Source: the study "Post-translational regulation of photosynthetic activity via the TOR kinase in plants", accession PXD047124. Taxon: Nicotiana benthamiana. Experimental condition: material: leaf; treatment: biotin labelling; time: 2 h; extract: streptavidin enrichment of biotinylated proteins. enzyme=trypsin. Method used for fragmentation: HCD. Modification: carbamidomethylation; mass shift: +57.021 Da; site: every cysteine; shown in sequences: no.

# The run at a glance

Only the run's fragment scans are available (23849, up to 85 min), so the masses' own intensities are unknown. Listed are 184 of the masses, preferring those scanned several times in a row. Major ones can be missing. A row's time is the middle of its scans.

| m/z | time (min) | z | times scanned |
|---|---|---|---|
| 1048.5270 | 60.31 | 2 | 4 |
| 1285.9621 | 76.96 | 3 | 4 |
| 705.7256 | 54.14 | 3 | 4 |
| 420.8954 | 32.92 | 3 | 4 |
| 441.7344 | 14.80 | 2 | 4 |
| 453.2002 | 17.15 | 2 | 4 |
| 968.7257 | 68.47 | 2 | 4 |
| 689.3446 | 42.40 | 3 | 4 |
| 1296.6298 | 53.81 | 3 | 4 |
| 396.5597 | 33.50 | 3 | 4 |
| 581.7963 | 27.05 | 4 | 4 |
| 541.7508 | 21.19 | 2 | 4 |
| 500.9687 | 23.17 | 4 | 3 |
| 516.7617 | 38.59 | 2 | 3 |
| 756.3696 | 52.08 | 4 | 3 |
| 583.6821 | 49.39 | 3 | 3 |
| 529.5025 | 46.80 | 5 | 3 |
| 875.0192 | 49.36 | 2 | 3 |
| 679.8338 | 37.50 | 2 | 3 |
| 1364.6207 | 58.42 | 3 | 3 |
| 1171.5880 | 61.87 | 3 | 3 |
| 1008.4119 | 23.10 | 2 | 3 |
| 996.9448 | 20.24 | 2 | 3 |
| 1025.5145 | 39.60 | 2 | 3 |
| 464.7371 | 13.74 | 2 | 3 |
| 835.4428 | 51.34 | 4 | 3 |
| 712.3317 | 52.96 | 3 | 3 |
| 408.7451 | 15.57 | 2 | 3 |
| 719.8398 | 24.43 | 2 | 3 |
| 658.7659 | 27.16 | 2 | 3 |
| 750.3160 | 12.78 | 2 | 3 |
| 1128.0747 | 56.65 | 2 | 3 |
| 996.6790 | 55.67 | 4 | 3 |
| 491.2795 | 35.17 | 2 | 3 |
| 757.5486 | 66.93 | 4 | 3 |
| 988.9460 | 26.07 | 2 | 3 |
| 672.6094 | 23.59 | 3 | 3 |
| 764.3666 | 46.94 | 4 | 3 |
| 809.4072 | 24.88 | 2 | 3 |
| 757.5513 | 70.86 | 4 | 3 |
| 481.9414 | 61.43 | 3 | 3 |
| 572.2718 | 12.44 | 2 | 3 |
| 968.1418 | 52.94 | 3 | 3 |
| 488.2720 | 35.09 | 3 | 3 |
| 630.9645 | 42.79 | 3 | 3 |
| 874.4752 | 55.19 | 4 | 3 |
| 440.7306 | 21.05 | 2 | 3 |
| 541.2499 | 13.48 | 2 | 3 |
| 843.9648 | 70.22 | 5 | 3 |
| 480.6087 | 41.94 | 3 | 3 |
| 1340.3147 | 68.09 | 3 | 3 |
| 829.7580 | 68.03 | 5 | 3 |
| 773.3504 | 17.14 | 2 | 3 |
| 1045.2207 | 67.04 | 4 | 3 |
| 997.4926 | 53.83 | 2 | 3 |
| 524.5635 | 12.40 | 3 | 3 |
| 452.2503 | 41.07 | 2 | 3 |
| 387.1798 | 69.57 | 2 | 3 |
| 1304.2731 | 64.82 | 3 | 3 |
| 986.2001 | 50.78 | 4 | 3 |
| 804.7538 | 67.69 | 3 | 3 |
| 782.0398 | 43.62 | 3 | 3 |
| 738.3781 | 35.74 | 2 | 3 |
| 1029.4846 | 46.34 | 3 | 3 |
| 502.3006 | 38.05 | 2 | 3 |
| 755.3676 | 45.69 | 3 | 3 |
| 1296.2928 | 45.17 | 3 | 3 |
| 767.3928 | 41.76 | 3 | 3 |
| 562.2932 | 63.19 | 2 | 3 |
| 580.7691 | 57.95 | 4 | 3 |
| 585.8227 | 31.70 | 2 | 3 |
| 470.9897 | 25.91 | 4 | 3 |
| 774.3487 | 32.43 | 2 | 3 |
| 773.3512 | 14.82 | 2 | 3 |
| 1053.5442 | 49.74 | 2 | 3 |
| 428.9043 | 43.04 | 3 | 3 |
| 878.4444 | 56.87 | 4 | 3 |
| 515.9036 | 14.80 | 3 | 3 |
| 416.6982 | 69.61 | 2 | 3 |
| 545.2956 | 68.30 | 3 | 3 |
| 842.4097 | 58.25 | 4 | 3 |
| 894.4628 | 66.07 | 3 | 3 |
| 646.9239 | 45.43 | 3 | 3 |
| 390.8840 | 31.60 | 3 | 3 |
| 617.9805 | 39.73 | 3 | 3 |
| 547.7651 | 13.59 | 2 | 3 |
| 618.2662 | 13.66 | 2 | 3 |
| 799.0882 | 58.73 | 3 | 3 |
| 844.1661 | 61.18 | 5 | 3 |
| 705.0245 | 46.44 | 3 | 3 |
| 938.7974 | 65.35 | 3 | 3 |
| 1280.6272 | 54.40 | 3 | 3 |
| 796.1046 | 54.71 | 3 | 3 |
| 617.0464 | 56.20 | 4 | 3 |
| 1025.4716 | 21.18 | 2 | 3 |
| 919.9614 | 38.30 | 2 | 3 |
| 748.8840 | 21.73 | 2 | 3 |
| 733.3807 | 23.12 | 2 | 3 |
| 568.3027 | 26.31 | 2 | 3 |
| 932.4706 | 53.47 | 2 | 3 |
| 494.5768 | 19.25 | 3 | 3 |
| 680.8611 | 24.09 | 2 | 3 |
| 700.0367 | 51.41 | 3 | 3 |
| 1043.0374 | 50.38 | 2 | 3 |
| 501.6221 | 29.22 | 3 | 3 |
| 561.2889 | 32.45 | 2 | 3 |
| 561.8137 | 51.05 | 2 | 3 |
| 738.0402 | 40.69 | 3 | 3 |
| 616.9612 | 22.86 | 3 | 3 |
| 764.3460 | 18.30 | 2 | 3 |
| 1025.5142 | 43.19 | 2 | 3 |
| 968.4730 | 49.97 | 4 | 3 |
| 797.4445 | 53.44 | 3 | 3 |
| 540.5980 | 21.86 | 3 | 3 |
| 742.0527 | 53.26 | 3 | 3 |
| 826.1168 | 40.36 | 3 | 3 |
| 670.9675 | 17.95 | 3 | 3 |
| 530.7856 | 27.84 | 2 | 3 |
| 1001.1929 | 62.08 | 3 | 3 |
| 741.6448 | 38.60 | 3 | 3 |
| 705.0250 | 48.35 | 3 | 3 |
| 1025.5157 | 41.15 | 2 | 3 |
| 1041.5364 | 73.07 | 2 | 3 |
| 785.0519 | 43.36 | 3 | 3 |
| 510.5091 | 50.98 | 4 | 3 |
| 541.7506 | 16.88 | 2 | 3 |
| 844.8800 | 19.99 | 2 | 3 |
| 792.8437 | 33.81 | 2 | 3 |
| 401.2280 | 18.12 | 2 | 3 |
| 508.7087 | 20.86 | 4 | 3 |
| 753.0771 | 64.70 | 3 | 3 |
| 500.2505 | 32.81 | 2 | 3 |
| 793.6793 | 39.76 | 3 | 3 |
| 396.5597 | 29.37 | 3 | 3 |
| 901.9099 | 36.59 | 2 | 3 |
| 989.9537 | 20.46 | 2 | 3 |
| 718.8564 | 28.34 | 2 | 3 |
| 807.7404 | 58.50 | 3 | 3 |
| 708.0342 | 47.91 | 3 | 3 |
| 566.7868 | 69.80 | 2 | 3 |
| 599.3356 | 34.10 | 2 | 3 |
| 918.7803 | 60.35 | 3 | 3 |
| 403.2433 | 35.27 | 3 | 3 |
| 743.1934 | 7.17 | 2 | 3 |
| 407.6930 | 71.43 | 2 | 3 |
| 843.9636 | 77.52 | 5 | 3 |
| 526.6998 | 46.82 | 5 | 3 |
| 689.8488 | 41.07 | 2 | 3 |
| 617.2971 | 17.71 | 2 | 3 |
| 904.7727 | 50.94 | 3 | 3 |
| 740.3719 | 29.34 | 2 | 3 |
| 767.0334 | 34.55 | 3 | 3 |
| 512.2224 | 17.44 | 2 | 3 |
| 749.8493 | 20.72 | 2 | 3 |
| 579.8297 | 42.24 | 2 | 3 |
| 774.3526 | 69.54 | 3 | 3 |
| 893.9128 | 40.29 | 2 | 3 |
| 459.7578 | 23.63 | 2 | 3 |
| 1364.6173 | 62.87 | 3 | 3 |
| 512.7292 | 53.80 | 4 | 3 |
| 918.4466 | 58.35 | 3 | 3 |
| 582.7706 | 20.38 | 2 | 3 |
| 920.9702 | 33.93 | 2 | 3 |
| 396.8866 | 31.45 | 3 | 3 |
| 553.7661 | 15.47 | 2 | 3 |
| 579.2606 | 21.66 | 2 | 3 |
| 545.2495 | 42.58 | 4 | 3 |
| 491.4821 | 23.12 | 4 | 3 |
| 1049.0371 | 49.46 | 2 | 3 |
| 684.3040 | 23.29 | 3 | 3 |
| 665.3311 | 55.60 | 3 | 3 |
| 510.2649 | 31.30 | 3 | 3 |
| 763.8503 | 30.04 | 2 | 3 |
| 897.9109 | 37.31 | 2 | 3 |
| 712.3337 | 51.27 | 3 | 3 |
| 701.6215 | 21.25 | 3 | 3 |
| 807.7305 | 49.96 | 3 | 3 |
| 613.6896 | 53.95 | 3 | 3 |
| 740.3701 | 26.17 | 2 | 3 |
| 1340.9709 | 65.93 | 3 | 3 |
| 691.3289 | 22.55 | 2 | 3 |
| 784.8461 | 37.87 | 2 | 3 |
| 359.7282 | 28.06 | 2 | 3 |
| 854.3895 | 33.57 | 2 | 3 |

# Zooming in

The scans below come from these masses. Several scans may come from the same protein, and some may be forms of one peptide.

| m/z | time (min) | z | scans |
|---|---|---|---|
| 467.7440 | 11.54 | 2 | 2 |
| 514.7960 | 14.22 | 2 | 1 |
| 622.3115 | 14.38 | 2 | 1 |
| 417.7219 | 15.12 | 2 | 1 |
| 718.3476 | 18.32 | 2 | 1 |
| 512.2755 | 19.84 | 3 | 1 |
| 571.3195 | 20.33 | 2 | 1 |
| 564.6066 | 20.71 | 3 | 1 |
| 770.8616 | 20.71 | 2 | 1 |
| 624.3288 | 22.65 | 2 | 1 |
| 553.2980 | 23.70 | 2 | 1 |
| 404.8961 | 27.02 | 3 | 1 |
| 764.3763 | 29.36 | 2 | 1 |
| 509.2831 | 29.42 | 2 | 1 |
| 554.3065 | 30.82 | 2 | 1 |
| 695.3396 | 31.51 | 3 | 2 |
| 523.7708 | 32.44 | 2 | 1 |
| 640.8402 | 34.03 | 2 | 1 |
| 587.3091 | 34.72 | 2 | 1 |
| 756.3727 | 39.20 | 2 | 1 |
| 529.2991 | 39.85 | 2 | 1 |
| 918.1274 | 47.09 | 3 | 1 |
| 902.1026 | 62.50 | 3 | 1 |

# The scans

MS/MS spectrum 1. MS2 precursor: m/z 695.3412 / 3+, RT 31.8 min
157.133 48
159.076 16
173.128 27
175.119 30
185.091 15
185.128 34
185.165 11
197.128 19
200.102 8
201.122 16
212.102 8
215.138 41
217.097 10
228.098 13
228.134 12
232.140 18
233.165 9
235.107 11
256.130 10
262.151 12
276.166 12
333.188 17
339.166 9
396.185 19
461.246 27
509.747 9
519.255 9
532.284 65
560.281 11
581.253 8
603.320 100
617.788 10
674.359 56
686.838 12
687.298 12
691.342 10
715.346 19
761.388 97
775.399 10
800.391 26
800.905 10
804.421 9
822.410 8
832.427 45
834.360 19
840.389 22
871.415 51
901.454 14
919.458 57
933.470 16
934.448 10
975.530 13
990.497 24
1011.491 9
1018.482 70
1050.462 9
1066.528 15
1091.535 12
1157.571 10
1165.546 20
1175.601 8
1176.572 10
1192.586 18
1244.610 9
What each peak is:
157.133,a2
159.076,internal SA
175.119,y1
185.128,b2
200.102,internal AQ
217.097,internal FS-H2O
235.107,internal FS
262.151,y2
333.188,y3
461.246,y4
509.747,b10 2+
532.284,y5
603.320,y6
617.788,b12-H2O 2+
674.359,y7
761.388,y8
832.427,y9
871.415,b9
901.454,y10-H2O
919.458,y10
1018.482,b10
1066.528,y11
1165.546,b11
Putative peptide: ALAGDKDEAFFSASAAAQASR
Confidence in the match: good
Protein: a variant or close relative of 5-methyltetrahydropteroyltriglutamate--homocysteine S-methyltransferase (LOC107791827, A0A1S3ZYM9, Nicotiana tabacum)

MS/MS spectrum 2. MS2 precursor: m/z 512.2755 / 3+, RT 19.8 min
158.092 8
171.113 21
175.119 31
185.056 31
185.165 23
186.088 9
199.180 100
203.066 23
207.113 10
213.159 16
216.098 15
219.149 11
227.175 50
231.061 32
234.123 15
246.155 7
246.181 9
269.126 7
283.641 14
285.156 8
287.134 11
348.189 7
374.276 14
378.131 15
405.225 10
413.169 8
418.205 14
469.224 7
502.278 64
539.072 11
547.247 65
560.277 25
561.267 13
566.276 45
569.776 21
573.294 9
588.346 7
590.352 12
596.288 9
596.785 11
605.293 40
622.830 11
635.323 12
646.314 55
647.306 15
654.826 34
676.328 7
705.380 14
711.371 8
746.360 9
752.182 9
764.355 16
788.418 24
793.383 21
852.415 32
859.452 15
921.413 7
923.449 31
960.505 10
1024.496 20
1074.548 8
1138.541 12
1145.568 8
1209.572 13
What each peak is:
158.092,internal AN-CO
171.113,internal VA
185.165,internal LV-CO
186.088,internal AN
199.180,a2
213.159,internal LV
216.098,internal NT
227.175,b2
246.181,y2
269.126,internal ANT-H2O
285.156,internal VAN
287.134,internal ANT
374.276,y3
561.267,y10-NH3 2+
569.776,y10 2+
573.294,y11-CH4SO 2+
590.352,y5
596.288,y11-H2O 2+
596.785,y11-NH3 2+
605.293,y11 2+
622.830,y12-CH4SO 2+
646.314,y12-NH3 2+
654.826,y12 2+
705.380,y6
711.371,y13 2+
788.418,y7-CH4SO
852.415,y7
859.452,y8-CH4SO
923.449,y8
960.505,y9-CH4SO
1024.496,y9
1074.548,y10-CH4SO
1138.541,y10
1209.572,y11
Putative peptide: ILVANTAM(+15.99)DTDKVK
Confidence in the match: firm
Protein: T-complex protein 1 subunit beta (LOC104215505, A0A1U7VB79, Nicotiana sylvestris)
Another precursor seems to contribute: DDFVEQDR/2 at m/z 512.22, with y1 175.119, b2 231.061, b3 378.131, y3 418.205, y4 547.247, y6 793.383

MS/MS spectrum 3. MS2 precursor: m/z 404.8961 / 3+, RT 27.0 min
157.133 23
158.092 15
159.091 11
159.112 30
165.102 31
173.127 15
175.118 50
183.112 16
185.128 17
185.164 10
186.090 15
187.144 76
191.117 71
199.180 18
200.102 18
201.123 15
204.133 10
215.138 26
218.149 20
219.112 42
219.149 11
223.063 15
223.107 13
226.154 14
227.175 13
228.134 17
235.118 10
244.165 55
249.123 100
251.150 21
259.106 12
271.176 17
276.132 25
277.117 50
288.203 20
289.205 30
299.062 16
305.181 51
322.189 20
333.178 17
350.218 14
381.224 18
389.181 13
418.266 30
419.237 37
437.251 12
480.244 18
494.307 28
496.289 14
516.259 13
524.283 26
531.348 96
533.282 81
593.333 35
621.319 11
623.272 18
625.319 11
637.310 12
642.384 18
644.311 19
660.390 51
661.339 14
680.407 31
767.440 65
What each peak is:
191.117,y3 2+
200.102,internal AAG
219.112,b2
226.154,y2-H2O
228.134,internal AGV
244.165,y2
350.218,internal VLH
381.224,y3
437.251,internal SVLH
494.307,y4
680.407,y6
767.440,y7
Putative peptide: FAAGVSSVLHPK
Confidence in the match: firm
Protein: Oxygen-dependent coproporphyrinogen-III oxidase, chloroplastic (CPX, Q42946, Nicotiana tabacum)

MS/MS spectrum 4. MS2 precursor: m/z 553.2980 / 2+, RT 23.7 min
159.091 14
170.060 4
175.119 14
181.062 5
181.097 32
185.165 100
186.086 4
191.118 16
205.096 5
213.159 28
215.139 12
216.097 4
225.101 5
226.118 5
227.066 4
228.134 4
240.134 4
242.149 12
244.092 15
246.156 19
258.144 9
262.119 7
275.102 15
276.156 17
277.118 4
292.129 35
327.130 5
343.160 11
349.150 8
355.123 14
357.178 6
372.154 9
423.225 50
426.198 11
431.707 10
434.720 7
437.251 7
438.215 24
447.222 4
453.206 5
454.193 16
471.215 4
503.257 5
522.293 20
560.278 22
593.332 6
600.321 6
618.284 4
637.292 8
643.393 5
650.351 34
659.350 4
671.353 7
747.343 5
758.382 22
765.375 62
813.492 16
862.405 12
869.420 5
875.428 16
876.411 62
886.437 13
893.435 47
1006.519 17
What each peak is:
185.165,a2
213.159,b2
216.097,internal QD-CO
228.134,internal GAV
242.149,internal LQ
244.092,internal QD
258.144,y2-H2O
276.156,y2
277.118,internal FE
343.160,internal DGAV
357.178,internal LQD
372.154,internal QDGA
423.225,y3
438.215,y8-H2O 2+
447.222,y8 2+
522.293,y4
593.332,y5
650.351,y6
765.375,y7
875.428,y8-H2O
876.411,y8-NH3
893.435,y8
1006.519,y9
Putative peptide: VLQDGAVFEK
Confidence in the match: firm
Protein: Oxygen-dependent coproporphyrinogen-III oxidase, chloroplastic (CPX, Q42946, Nicotiana tabacum)
Another precursor seems to contribute: AFQSAYYVR/2 at m/z 552.78, with y1 175.119, y3 437.251, y5 671.353, y6 758.382, y7 886.437

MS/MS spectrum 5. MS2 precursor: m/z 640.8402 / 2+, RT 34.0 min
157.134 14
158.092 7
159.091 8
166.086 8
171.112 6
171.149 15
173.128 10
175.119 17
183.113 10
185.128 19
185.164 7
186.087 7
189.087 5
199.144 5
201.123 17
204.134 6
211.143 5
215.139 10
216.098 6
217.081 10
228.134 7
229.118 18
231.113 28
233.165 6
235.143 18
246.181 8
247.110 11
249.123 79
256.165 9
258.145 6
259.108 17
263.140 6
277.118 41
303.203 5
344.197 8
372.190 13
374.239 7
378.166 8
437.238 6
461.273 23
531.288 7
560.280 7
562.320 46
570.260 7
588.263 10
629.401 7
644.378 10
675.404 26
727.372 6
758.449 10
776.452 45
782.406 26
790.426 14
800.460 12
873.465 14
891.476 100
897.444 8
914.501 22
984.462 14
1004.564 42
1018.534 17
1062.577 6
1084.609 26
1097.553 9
What each peak is:
189.087,internal TS
201.123,internal ID-CO
215.139,internal TL
216.098,internal SQ
217.081,internal DT
228.134,internal QV
229.118,internal ID
246.181,y2
249.123,a2
259.108,b2-H2O
277.118,b2
372.190,b3-H2O
374.239,y3
437.238,y8-H2O 2+
461.273,y4
562.320,y5
588.263,b5-H2O
675.404,y6
758.449,y7-H2O
776.452,y7
873.465,y8-H2O
891.476,y8
1004.564,y9
Putative peptide: EFIDTLTSQVK
Confidence in the match: firm
Protein: Lysosomal beta glucosidase-like (LOC104234444, A0A1U7X9H3, Nicotiana sylvestris)

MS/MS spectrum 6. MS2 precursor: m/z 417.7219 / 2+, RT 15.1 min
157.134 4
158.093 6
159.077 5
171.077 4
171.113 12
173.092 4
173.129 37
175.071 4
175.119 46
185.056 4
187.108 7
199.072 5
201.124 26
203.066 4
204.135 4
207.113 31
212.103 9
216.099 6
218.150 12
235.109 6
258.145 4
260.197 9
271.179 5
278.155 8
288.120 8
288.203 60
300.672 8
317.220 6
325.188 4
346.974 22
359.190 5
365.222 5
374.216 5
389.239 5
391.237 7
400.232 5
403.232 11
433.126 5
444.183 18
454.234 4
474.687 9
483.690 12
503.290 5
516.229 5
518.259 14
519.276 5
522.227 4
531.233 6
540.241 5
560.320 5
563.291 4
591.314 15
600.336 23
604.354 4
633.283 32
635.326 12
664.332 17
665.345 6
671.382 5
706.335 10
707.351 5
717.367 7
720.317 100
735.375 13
What each peak is:
171.113,b2
278.155,y2
325.188,b4-H2O
359.190,y7-H2O 2+
563.291,y5
664.332,y6
717.367,y7-H2O
735.375,y7
Putative peptide: VATADVMK
Confidence in the match: good
Protein: Lysosomal beta glucosidase-like (LOC104234444, A0A1U7X9H3, Nicotiana sylvestris)

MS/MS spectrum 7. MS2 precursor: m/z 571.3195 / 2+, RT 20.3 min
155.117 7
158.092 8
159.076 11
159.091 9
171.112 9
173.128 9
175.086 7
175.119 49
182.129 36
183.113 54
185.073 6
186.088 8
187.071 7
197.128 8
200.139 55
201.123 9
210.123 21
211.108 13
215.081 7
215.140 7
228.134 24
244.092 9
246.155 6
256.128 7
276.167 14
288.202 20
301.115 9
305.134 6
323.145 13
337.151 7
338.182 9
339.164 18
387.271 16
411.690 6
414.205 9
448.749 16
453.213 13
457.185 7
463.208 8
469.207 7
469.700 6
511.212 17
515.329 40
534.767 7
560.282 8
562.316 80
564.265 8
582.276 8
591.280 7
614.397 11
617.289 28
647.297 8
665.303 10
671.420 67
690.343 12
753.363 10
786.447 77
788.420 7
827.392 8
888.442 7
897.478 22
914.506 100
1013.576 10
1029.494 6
What each peak is:
158.092,y1-NH3
175.119,y1
200.139,a2
210.123,b2-H2O
211.108,b2-NH3
228.134,b2
244.092,internal QD
288.202,y2
301.115,internal QDG
338.182,b3-H2O
339.164,b3-NH3
387.271,y3
448.749,y8-H2O 2+
453.213,b4-H2O
511.212,b5-NH3
515.329,y4
562.316,p-H2O 2+
614.397,y5
671.420,y6
786.447,y7
897.478,y8-NH3
914.506,y8
1013.576,y9
Putative peptide: QVQDGVQVIR
Confidence in the match: firm
Protein: Pollen-specific leucine-rich repeat extensin-like protein 2 (LOC104230891, A0A1U7X6K0, Nicotiana sylvestris)

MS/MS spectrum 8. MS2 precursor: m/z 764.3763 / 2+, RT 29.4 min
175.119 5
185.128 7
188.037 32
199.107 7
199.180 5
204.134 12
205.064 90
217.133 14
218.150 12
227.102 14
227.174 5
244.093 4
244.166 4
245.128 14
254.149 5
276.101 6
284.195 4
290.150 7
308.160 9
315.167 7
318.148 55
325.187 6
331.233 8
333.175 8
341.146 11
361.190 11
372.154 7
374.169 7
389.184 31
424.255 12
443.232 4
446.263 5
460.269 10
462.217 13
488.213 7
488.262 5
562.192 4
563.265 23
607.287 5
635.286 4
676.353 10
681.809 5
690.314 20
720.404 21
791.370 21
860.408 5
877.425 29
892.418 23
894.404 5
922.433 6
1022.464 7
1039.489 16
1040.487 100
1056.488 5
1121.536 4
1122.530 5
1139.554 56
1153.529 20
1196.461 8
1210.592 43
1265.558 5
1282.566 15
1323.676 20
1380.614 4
What each peak is:
185.128,internal LA
204.134,y2
205.064,b2
254.149,b3-CH4SO
284.195,internal LAV
290.150,a3
315.167,y3-H2O
318.148,b3
325.187,b4-CH4SO
333.175,y3
361.190,a4
389.184,b4
424.255,b5-CH4SO
462.217,y4
563.265,y5
676.353,y6
877.425,y8
1040.487,y9
1121.536,y10-H2O
1122.530,y10-NH3
1139.554,y10
1210.592,y11
1323.676,y12
Putative peptide: GM(+15.99)LAVYNSLTEEGK
Confidence in the match: good
Protein: Ketol-acid reductoisomerase (LOC104242379, A0A1U7XXS5, Nicotiana sylvestris)
Another precursor seems to contribute: FPENFTGCQDLAK/2 at m/z 763.85, with y2 218.150, b2 245.128, y3 331.233, b3 374.169, y4 446.263, b4 488.213, y7 791.370, y8 892.418, y9 1039.489, y10 1153.529, b10 1196.461, y11 1282.566

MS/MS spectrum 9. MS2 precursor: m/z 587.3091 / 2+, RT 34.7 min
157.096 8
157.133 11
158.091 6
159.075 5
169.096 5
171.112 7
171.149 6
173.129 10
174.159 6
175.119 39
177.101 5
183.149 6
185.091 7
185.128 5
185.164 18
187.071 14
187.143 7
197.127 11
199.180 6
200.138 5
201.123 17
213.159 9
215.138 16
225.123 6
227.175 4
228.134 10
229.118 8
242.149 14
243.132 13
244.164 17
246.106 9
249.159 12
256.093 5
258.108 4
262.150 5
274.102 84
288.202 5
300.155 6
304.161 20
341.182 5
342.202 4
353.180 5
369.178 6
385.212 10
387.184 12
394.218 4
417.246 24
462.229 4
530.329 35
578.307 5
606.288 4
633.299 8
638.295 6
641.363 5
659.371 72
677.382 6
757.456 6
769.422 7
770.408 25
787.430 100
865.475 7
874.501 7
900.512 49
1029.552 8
What each peak is:
158.091,y1-NH3
159.075,internal GE-CO
175.119,y1
187.071,internal GE
199.180,internal LL-CO
215.138,internal EL-CO
225.123,internal EL-H2O
227.175,internal LL
242.149,internal LQ
243.132,internal EL
246.106,a3
256.093,b3-H2O
258.108,internal QE
274.102,b3
300.155,internal GEL
304.161,y2
369.178,b4-H2O
385.212,y6-H2O 2+
387.184,b4
394.218,y6 2+
417.246,y3
530.329,y4
578.307,p-H2O 2+
641.363,y5-H2O
659.371,y5
769.422,y6-H2O
770.408,y6-NH3
787.430,y6
900.512,y7
1029.552,y8
Putative peptide: SGELQELLER
Confidence in the match: firm
Protein: Monothiol glutaredoxin-S7, chloroplastic (LOC104228894, A0A1U7WMD1, Nicotiana sylvestris)

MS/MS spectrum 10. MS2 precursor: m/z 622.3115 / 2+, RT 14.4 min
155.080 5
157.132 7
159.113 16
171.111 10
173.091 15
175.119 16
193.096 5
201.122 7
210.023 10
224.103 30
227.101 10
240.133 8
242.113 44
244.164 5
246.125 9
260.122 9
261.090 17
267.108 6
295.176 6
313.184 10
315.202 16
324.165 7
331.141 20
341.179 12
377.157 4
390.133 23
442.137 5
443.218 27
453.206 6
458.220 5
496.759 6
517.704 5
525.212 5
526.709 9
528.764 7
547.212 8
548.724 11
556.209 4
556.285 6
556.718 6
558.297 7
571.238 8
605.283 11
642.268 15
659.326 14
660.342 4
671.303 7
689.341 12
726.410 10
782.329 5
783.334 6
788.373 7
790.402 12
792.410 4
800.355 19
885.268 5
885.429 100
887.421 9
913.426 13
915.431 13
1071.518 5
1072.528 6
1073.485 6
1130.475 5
What each peak is:
155.080,b2-H2O
173.091,b2
242.113,b3-H2O
244.164,y2
260.122,b3
315.202,y3
341.179,b4-H2O
443.218,y9 2+
659.326,y7
788.373,y8
885.429,y9
1071.518,y11
Putative peptide: ATSVPESAGEAPK
Confidence in the match: firm
Protein: Triose phosphate/phosphate translocator, non-green plastid, chloroplastic-like (LOC104224105, A0A1U7W1S0, Nicotiana sylvestris)

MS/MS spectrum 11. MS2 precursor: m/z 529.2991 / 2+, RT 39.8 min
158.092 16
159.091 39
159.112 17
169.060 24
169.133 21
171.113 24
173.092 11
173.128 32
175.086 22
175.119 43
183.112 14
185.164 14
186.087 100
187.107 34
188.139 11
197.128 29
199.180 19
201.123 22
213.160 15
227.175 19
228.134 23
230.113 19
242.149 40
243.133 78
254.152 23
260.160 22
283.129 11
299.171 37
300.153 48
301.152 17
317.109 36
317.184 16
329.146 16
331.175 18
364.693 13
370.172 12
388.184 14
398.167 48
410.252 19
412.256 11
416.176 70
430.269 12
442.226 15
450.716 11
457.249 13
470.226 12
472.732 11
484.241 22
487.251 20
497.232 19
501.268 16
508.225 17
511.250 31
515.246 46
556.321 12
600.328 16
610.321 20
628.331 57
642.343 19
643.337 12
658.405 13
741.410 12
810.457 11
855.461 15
What each peak is:
159.112,a2
187.107,b2
242.149,y2-H2O
243.133,y2-NH3
260.160,y2
299.171,y3-H2O
300.153,y3-NH3
301.152,b4
317.109,internal SGGD
317.184,y3
329.146,internal GGDV
388.184,a5
398.167,b5-H2O
412.256,y4-H2O
416.176,b5
430.269,y4
487.251,a6
497.232,b6-H2O
515.246,b6
610.321,b7-H2O
628.331,b7
741.410,b8
Putative peptide: VSGGDVILGQI
Confidence in the match: good
Protein: Glutaredoxin-dependent peroxiredoxin (LOC104217752, A0A1U7VE85, Nicotiana sylvestris)

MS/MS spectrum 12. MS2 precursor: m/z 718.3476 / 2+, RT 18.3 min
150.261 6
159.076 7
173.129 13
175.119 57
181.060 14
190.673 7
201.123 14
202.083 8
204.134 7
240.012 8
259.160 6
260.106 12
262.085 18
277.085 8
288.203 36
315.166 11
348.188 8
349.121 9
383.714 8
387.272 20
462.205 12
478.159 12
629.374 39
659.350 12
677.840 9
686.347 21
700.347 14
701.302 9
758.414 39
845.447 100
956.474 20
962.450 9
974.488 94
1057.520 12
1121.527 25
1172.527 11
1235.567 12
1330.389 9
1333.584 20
What each peak is:
173.129,a2
175.119,y1
201.123,b2
202.083,internal SN
262.085,internal NM(+15.99)
277.085,internal M(+15.99)E
288.203,y2
315.166,b3
387.272,y3
462.205,b4
478.159,internal SNM(+15.99)E
629.374,y5
686.347,p-CH4SO 2+
758.414,y6
845.447,y7
956.474,y8-H2O
974.488,y8
1057.520,y9-CH4SO
1121.527,y9
1235.567,y10
Putative peptide: LSNM(+15.99)ESENQVLR
Confidence in the match: firm
Protein: Myosin-17-like (LOC104247139, A0A1U7YHH6, Nicotiana sylvestris)

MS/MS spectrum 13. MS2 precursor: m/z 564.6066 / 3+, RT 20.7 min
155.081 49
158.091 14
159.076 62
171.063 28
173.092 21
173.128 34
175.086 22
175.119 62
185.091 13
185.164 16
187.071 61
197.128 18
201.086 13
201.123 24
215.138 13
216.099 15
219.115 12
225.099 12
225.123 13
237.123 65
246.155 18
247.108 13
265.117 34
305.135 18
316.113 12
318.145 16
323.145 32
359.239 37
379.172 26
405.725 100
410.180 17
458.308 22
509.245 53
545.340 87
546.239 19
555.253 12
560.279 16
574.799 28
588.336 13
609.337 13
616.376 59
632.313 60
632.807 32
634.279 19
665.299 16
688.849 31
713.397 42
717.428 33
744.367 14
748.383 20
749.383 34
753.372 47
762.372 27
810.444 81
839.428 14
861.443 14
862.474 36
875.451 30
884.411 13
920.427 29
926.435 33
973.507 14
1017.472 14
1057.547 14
What each peak is:
158.091,y1-NH3
159.076,a2
175.119,y1
187.071,b2
316.113,b3
574.799,y10 2+
632.313,y11 2+
634.279,y5
688.849,y12 2+
744.367,y6-H2O
753.372,y13 2+
762.372,y6
875.451,y7
Putative peptide: GEEIDSSVIKDEQSR
Confidence in the match: firm
Protein: Myosin-17-like (LOC104247139, A0A1U7YHH6, Nicotiana sylvestris)

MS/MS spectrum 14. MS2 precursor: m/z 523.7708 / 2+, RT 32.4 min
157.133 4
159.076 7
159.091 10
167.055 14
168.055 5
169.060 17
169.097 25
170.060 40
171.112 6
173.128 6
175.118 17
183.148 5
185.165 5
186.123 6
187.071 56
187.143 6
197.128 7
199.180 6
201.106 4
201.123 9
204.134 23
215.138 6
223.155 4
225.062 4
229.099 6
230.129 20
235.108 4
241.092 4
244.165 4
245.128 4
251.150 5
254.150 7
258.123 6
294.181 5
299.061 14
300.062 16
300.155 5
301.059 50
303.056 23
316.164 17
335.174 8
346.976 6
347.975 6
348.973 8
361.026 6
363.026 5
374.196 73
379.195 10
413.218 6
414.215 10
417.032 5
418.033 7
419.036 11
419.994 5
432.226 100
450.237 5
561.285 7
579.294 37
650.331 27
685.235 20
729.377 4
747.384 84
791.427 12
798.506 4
What each peak is:
159.076,a2
169.060,b2-H2O
169.097,internal PA
171.112,internal GL
186.123,y2-H2O
187.071,b2
201.106,internal PM-CO
204.134,y2
229.099,internal PM
245.128,internal FP
300.155,b3
316.164,internal PAF
335.174,y3
374.196,y7 2+
379.195,b4-H2O
413.218,internal PAFP
414.215,y4-H2O
432.226,y4
450.237,b5-H2O
579.294,y5
650.331,y6
747.384,y7
Putative peptide: EGLPAFPMGK
Confidence in the match: firm
Protein: Ketol-acid reductoisomerase (LOC104242379, A0A1U7XXS5, Nicotiana sylvestris)

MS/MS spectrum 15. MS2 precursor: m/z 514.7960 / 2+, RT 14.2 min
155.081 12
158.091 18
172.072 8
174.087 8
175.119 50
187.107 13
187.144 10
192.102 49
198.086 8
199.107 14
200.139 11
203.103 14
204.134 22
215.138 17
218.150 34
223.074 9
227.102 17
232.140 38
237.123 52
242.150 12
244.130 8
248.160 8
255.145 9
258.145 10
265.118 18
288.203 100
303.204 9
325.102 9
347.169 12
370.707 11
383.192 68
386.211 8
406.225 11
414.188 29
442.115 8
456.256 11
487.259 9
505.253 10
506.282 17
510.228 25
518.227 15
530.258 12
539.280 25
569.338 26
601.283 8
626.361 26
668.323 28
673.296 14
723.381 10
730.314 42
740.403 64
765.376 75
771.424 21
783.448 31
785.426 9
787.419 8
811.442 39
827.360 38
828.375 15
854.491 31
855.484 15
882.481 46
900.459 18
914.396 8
What each peak is:
200.139,y2-H2O
218.150,y2
370.707,b7 2+
406.225,b8 2+
456.256,b4
506.282,p-NH3 2+
569.338,b5
626.361,b6
723.381,b7-NH3
740.403,b7
783.448,a8
811.442,b8
882.481,b9
Putative peptide: RAEVLGNAAK
Confidence in the match: firm
Protein: Myosin-17-like (LOC104247139, A0A1U7YHH6, Nicotiana sylvestris)

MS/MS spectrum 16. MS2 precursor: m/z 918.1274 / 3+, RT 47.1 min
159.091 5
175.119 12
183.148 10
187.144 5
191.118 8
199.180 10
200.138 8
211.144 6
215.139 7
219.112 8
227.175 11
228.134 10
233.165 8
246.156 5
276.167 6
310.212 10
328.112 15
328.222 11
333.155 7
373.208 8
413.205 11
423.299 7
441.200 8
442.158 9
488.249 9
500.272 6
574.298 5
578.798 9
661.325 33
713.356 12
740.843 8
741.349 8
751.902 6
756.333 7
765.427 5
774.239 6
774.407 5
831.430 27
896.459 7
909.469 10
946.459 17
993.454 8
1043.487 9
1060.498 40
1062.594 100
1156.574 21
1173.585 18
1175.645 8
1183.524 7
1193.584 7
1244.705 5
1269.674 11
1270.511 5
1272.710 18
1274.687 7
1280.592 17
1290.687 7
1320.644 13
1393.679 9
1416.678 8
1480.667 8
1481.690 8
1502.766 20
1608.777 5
What each peak is:
175.119,y1
199.180,a2
227.175,b2
246.156,y2
574.298,y5
661.325,y6
774.407,y7
831.430,y8
946.459,y9
1060.498,y10
1156.574,b10
1173.585,y11
1269.674,b11
1320.644,y12
Putative peptide: LLQSQTNLEELYFINDGISQEAAR
Confidence in the match: firm
Protein: RAN GTPase-activating protein 2 (RanGAP2, A5JGX6, Nicotiana benthamiana)

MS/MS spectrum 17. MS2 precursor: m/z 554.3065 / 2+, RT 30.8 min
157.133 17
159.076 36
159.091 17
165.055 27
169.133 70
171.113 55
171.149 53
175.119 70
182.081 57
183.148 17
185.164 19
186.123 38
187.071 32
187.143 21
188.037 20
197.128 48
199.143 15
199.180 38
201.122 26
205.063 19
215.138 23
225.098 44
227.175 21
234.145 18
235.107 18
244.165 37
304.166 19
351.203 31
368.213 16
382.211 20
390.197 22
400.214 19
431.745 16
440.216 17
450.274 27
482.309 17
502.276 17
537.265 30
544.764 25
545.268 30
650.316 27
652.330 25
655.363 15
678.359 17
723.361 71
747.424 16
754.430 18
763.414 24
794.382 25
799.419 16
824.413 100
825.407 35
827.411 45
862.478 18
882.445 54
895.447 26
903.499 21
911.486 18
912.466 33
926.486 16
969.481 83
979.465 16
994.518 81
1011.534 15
What each peak is:
171.113,b2
351.203,y3
450.274,y4
652.330,y6
723.361,y7
824.413,y8
994.518,y10
Putative peptide: IGLTASDVGFK
Confidence in the match: firm
Protein: histidine--tRNA ligase (LOC104214965, A0A1U7VDI2, Nicotiana sylvestris)

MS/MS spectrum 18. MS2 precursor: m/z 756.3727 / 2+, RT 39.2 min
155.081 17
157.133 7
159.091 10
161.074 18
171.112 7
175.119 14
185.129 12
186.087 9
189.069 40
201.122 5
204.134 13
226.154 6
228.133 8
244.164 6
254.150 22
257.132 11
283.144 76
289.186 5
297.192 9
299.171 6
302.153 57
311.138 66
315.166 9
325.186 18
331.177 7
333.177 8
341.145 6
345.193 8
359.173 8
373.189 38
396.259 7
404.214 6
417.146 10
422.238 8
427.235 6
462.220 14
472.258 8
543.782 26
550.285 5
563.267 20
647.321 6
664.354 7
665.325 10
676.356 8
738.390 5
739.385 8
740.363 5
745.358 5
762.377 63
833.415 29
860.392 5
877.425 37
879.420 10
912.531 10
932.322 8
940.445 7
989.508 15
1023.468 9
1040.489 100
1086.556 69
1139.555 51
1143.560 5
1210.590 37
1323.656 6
Compared with scan 8, the neutral mass is about 16.01 Da lighter. Shared peaks include that scan's y3, y4, y5, y6, y8, y9, y10 and y11.
What each peak is:
157.133,internal LA-CO
161.074,a2
171.112,internal AV
185.129,internal LA
189.069,b2
201.122,internal SL
204.134,y2
302.153,b3
315.166,y3-H2O
333.177,y3
345.193,a4
373.189,b4
462.220,y4
472.258,b5
563.267,y5
676.356,y6
860.392,y8-NH3
877.425,y8
1023.468,y9-NH3
1040.489,y9
1139.555,y10
1210.590,y11
Putative peptide: GMLAVYNSLTEEGK
Confidence in the match: firm
Protein: Ketol-acid reductoisomerase (LOC104242379, A0A1U7XXS5, Nicotiana sylvestris)

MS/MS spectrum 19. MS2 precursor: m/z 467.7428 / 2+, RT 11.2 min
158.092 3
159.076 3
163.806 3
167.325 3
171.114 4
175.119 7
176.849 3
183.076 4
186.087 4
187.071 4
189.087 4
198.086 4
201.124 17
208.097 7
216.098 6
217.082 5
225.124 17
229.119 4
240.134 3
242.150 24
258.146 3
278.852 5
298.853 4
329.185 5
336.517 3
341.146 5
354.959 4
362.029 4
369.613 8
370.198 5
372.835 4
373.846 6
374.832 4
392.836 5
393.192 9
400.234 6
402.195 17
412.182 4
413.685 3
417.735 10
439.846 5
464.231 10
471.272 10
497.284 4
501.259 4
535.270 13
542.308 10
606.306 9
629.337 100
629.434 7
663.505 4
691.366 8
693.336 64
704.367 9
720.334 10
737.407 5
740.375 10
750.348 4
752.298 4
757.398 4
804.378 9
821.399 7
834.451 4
What each peak is:
158.092,y1-NH3
175.119,y1
225.124,b2-NH3
242.150,b2
329.185,b3
393.192,y3
400.234,y4-CH4SO
402.195,y8-H2O 2+
464.231,y4
471.272,y5-CH4SO
535.270,y5
542.308,y6-CH4SO
606.306,y6
629.337,y7-CH4SO
693.336,y7
757.398,y8-CH4SO
804.378,y8-NH3
821.399,y8
Putative peptide: IQSAAAAM(+15.99)R
Confidence in the match: firm
Protein: Brefeldin A-inhibited guanine nucleotide-exchange protein 2-like (LOC104245214, A0A1U7YIL0, Nicotiana sylvestris)

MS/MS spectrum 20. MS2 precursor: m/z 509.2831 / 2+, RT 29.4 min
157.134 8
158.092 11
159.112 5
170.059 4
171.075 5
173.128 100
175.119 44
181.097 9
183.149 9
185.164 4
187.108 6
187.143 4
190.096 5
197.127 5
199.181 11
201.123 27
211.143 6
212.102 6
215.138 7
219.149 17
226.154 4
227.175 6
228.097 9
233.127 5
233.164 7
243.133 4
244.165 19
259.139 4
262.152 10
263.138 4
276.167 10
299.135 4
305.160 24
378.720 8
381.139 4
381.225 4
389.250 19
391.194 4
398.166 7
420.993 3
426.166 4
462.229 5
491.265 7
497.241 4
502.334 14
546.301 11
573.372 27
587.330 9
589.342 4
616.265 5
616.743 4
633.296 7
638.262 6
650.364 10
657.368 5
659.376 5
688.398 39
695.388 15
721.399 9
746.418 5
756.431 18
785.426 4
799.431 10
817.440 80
What each peak is:
158.092,y1-NH3
173.128,a2
175.119,y1
187.143,internal IT-CO
197.127,internal IT-H2O
199.181,internal LI-CO
201.123,b2
215.138,internal IT
227.175,internal LI
243.133,internal LE
259.139,y2-NH3
276.167,y2
389.250,y3
502.334,y4
573.372,y5
688.398,y6
799.431,y7-H2O
817.440,y7
Putative peptide: SLEDALITR
Confidence in the match: firm
Protein: Myosin-17-like (LOC104247139, A0A1U7YHH6, Nicotiana sylvestris)

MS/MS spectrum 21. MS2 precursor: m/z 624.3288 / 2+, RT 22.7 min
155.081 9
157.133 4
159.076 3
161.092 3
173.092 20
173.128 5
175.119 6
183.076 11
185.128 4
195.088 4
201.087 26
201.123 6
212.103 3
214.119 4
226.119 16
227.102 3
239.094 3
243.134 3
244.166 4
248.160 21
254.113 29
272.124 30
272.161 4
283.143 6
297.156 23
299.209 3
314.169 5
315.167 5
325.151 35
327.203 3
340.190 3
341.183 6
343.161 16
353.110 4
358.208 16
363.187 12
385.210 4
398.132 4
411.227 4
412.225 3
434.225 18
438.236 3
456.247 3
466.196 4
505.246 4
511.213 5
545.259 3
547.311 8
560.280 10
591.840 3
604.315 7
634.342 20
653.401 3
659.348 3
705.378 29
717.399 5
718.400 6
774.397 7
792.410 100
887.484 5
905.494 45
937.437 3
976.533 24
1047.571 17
What each peak is:
157.133,internal AL-CO
159.076,internal SA
173.092,a2
173.128,internal LS-CO
183.076,b2-H2O
185.128,internal AL
201.087,b2
201.123,internal LS
214.119,internal AAA
248.160,y2
254.113,b3-H2O
272.124,b3
272.161,internal ALS
315.167,a4
325.151,b4-H2O
327.203,internal AAAL
343.161,b4
363.187,y3
434.225,y4
438.236,b5-H2O
456.247,b5
547.311,y5
634.342,y6
705.378,y7
774.397,y8-H2O
792.410,y8
887.484,y9-H2O
905.494,y9
976.533,y10
1047.571,y11
Putative peptide: EAAALSASIADTK
Confidence in the match: firm
Protein: Heme-binding protein 2 (LOC104226016, A0A1U7W877, Nicotiana sylvestris)

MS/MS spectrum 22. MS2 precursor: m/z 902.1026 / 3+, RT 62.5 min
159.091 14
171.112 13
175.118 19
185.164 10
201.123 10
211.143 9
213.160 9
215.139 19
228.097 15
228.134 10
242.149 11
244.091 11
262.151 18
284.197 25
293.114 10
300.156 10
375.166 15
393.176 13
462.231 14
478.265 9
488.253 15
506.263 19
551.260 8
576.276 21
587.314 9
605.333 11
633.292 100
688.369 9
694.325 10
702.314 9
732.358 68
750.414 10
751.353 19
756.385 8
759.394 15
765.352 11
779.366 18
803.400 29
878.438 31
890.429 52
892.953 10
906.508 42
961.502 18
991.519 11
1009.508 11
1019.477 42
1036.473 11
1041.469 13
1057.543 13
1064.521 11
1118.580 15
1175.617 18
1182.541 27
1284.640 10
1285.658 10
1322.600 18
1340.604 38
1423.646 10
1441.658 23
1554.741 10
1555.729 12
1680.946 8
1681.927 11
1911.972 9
What each peak is: -
Putative peptide: no peptide assigned

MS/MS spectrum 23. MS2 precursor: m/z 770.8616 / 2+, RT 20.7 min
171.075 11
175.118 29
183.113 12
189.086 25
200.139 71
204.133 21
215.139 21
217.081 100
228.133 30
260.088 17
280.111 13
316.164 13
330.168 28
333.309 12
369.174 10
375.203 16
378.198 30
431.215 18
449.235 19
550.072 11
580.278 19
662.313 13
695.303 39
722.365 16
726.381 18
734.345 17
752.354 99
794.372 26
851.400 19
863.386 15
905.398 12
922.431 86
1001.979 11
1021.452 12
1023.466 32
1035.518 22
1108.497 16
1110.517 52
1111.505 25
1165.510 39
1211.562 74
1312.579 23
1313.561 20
What each peak is:
189.086,a2
200.139,internal QV-CO
204.133,y2
215.139,internal IT
217.081,b2
228.133,internal QV
330.168,b3
378.198,y4
431.215,b4
449.235,y5
580.278,y6
695.303,y7
794.372,y8
905.398,y9-NH3
922.431,y9
1023.466,y10
1110.517,y11
1211.562,y12
Putative peptide: SEITSTQVDMASSGK
Confidence in the match: firm
Protein: adenylate kinase (LOC104225594, A0A1U7WER3, Nicotiana sylvestris)

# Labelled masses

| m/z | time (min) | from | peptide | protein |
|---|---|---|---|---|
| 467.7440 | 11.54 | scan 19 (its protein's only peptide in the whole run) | IQSAAAAM(+15.99)R | Brefeldin A-inhibited guanine nucleotide-exchange protein 2-like (A0A1U7YIL0) (rests on one peptide) |
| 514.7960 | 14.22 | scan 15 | RAEVLGNAAK | Myosin-17-like (A0A1U7YHH6) |
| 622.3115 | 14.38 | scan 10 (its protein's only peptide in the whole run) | ATSVPESAGEAPK | Triose phosphate/phosphate translocator, non-green plastid, chloroplastic-like (A0A1U7W1S0) (rests on one peptide) |
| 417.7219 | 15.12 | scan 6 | VATADVMK | Lysosomal beta glucosidase-like (A0A1U7X9H3) |
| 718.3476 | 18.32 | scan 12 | LSNM(+15.99)ESENQVLR | Myosin-17-like (A0A1U7YHH6) |
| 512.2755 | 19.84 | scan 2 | ILVANTAM(+15.99)DTDKVK | T-complex protein 1 subunit beta (A0A1U7VB79) |
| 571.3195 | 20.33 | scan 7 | QVQDGVQVIR | Pollen-specific leucine-rich repeat extensin-like protein 2 (A0A1U7X6K0) |
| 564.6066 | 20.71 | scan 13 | GEEIDSSVIKDEQSR | Myosin-17-like (A0A1U7YHH6) |
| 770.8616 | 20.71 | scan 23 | SEITSTQVDMASSGK | adenylate kinase (A0A1U7WER3) |
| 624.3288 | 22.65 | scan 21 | EAAALSASIADTK | Heme-binding protein 2 (A0A1U7W877) |
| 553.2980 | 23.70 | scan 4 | VLQDGAVFEK | CPX |
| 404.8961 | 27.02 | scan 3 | FAAGVSSVLHPK | CPX |
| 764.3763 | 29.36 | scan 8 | GM(+15.99)LAVYNSLTEEGK | Ketol-acid reductoisomerase (A0A1U7XXS5) |
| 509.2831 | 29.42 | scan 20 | SLEDALITR | Myosin-17-like (A0A1U7YHH6) |
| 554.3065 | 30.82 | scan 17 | IGLTASDVGFK | histidine--tRNA ligase (A0A1U7VDI2) |
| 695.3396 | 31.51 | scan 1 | ALAGDKDEAFFSASAAAQASR | a variant or close relative of 5-methyltetrahydropteroyltriglutamate--homocysteine S-methyltransferase (A0A1S3ZYM9) |
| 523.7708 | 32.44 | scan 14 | EGLPAFPMGK | Ketol-acid reductoisomerase (A0A1U7XXS5) |
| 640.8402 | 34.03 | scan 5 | EFIDTLTSQVK | Lysosomal beta glucosidase-like (A0A1U7X9H3) |
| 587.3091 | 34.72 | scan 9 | SGELQELLER | Monothiol glutaredoxin-S7, chloroplastic (A0A1U7WMD1) |
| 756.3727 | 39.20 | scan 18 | GMLAVYNSLTEEGK | Ketol-acid reductoisomerase (A0A1U7XXS5) |
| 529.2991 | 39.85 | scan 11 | VSGGDVILGQI | Glutaredoxin-dependent peroxiredoxin (A0A1U7VE85) |
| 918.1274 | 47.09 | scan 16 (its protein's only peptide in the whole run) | LLQSQTNLEELYFINDGISQEAAR | RanGAP2 (rests on one peptide) |
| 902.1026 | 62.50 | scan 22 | unlabelled | - |

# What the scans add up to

- Scans 3 and 4: 2 peptides of Oxygen-dependent coproporphyrinogen-III oxidase, chloroplastic (CPX, Q42946, Nicotiana tabacum). These scans cover residues 135-144 and 180-191 of its 397 residues.
- Scans 5 and 6: 2 peptides of Lysosomal beta glucosidase-like (LOC104234444, A0A1U7X9H3, Nicotiana sylvestris). These scans cover residues 62-69 and 346-356 of its 628 residues.
- Scans 8, 14 and 18: 2 peptides of Ketol-acid reductoisomerase (LOC104242379, A0A1U7XXS5, Nicotiana sylvestris). These scans cover residues 362-375 and 420-429 of its 588 residues.
- Scans 12, 13, 15 and 20: 4 peptides of Myosin-17-like (LOC104247139, A0A1U7YHH6, Nicotiana sylvestris). These scans cover residues 336-350, 366-374, 730-739 and 1037-1048 of its 1529 residues.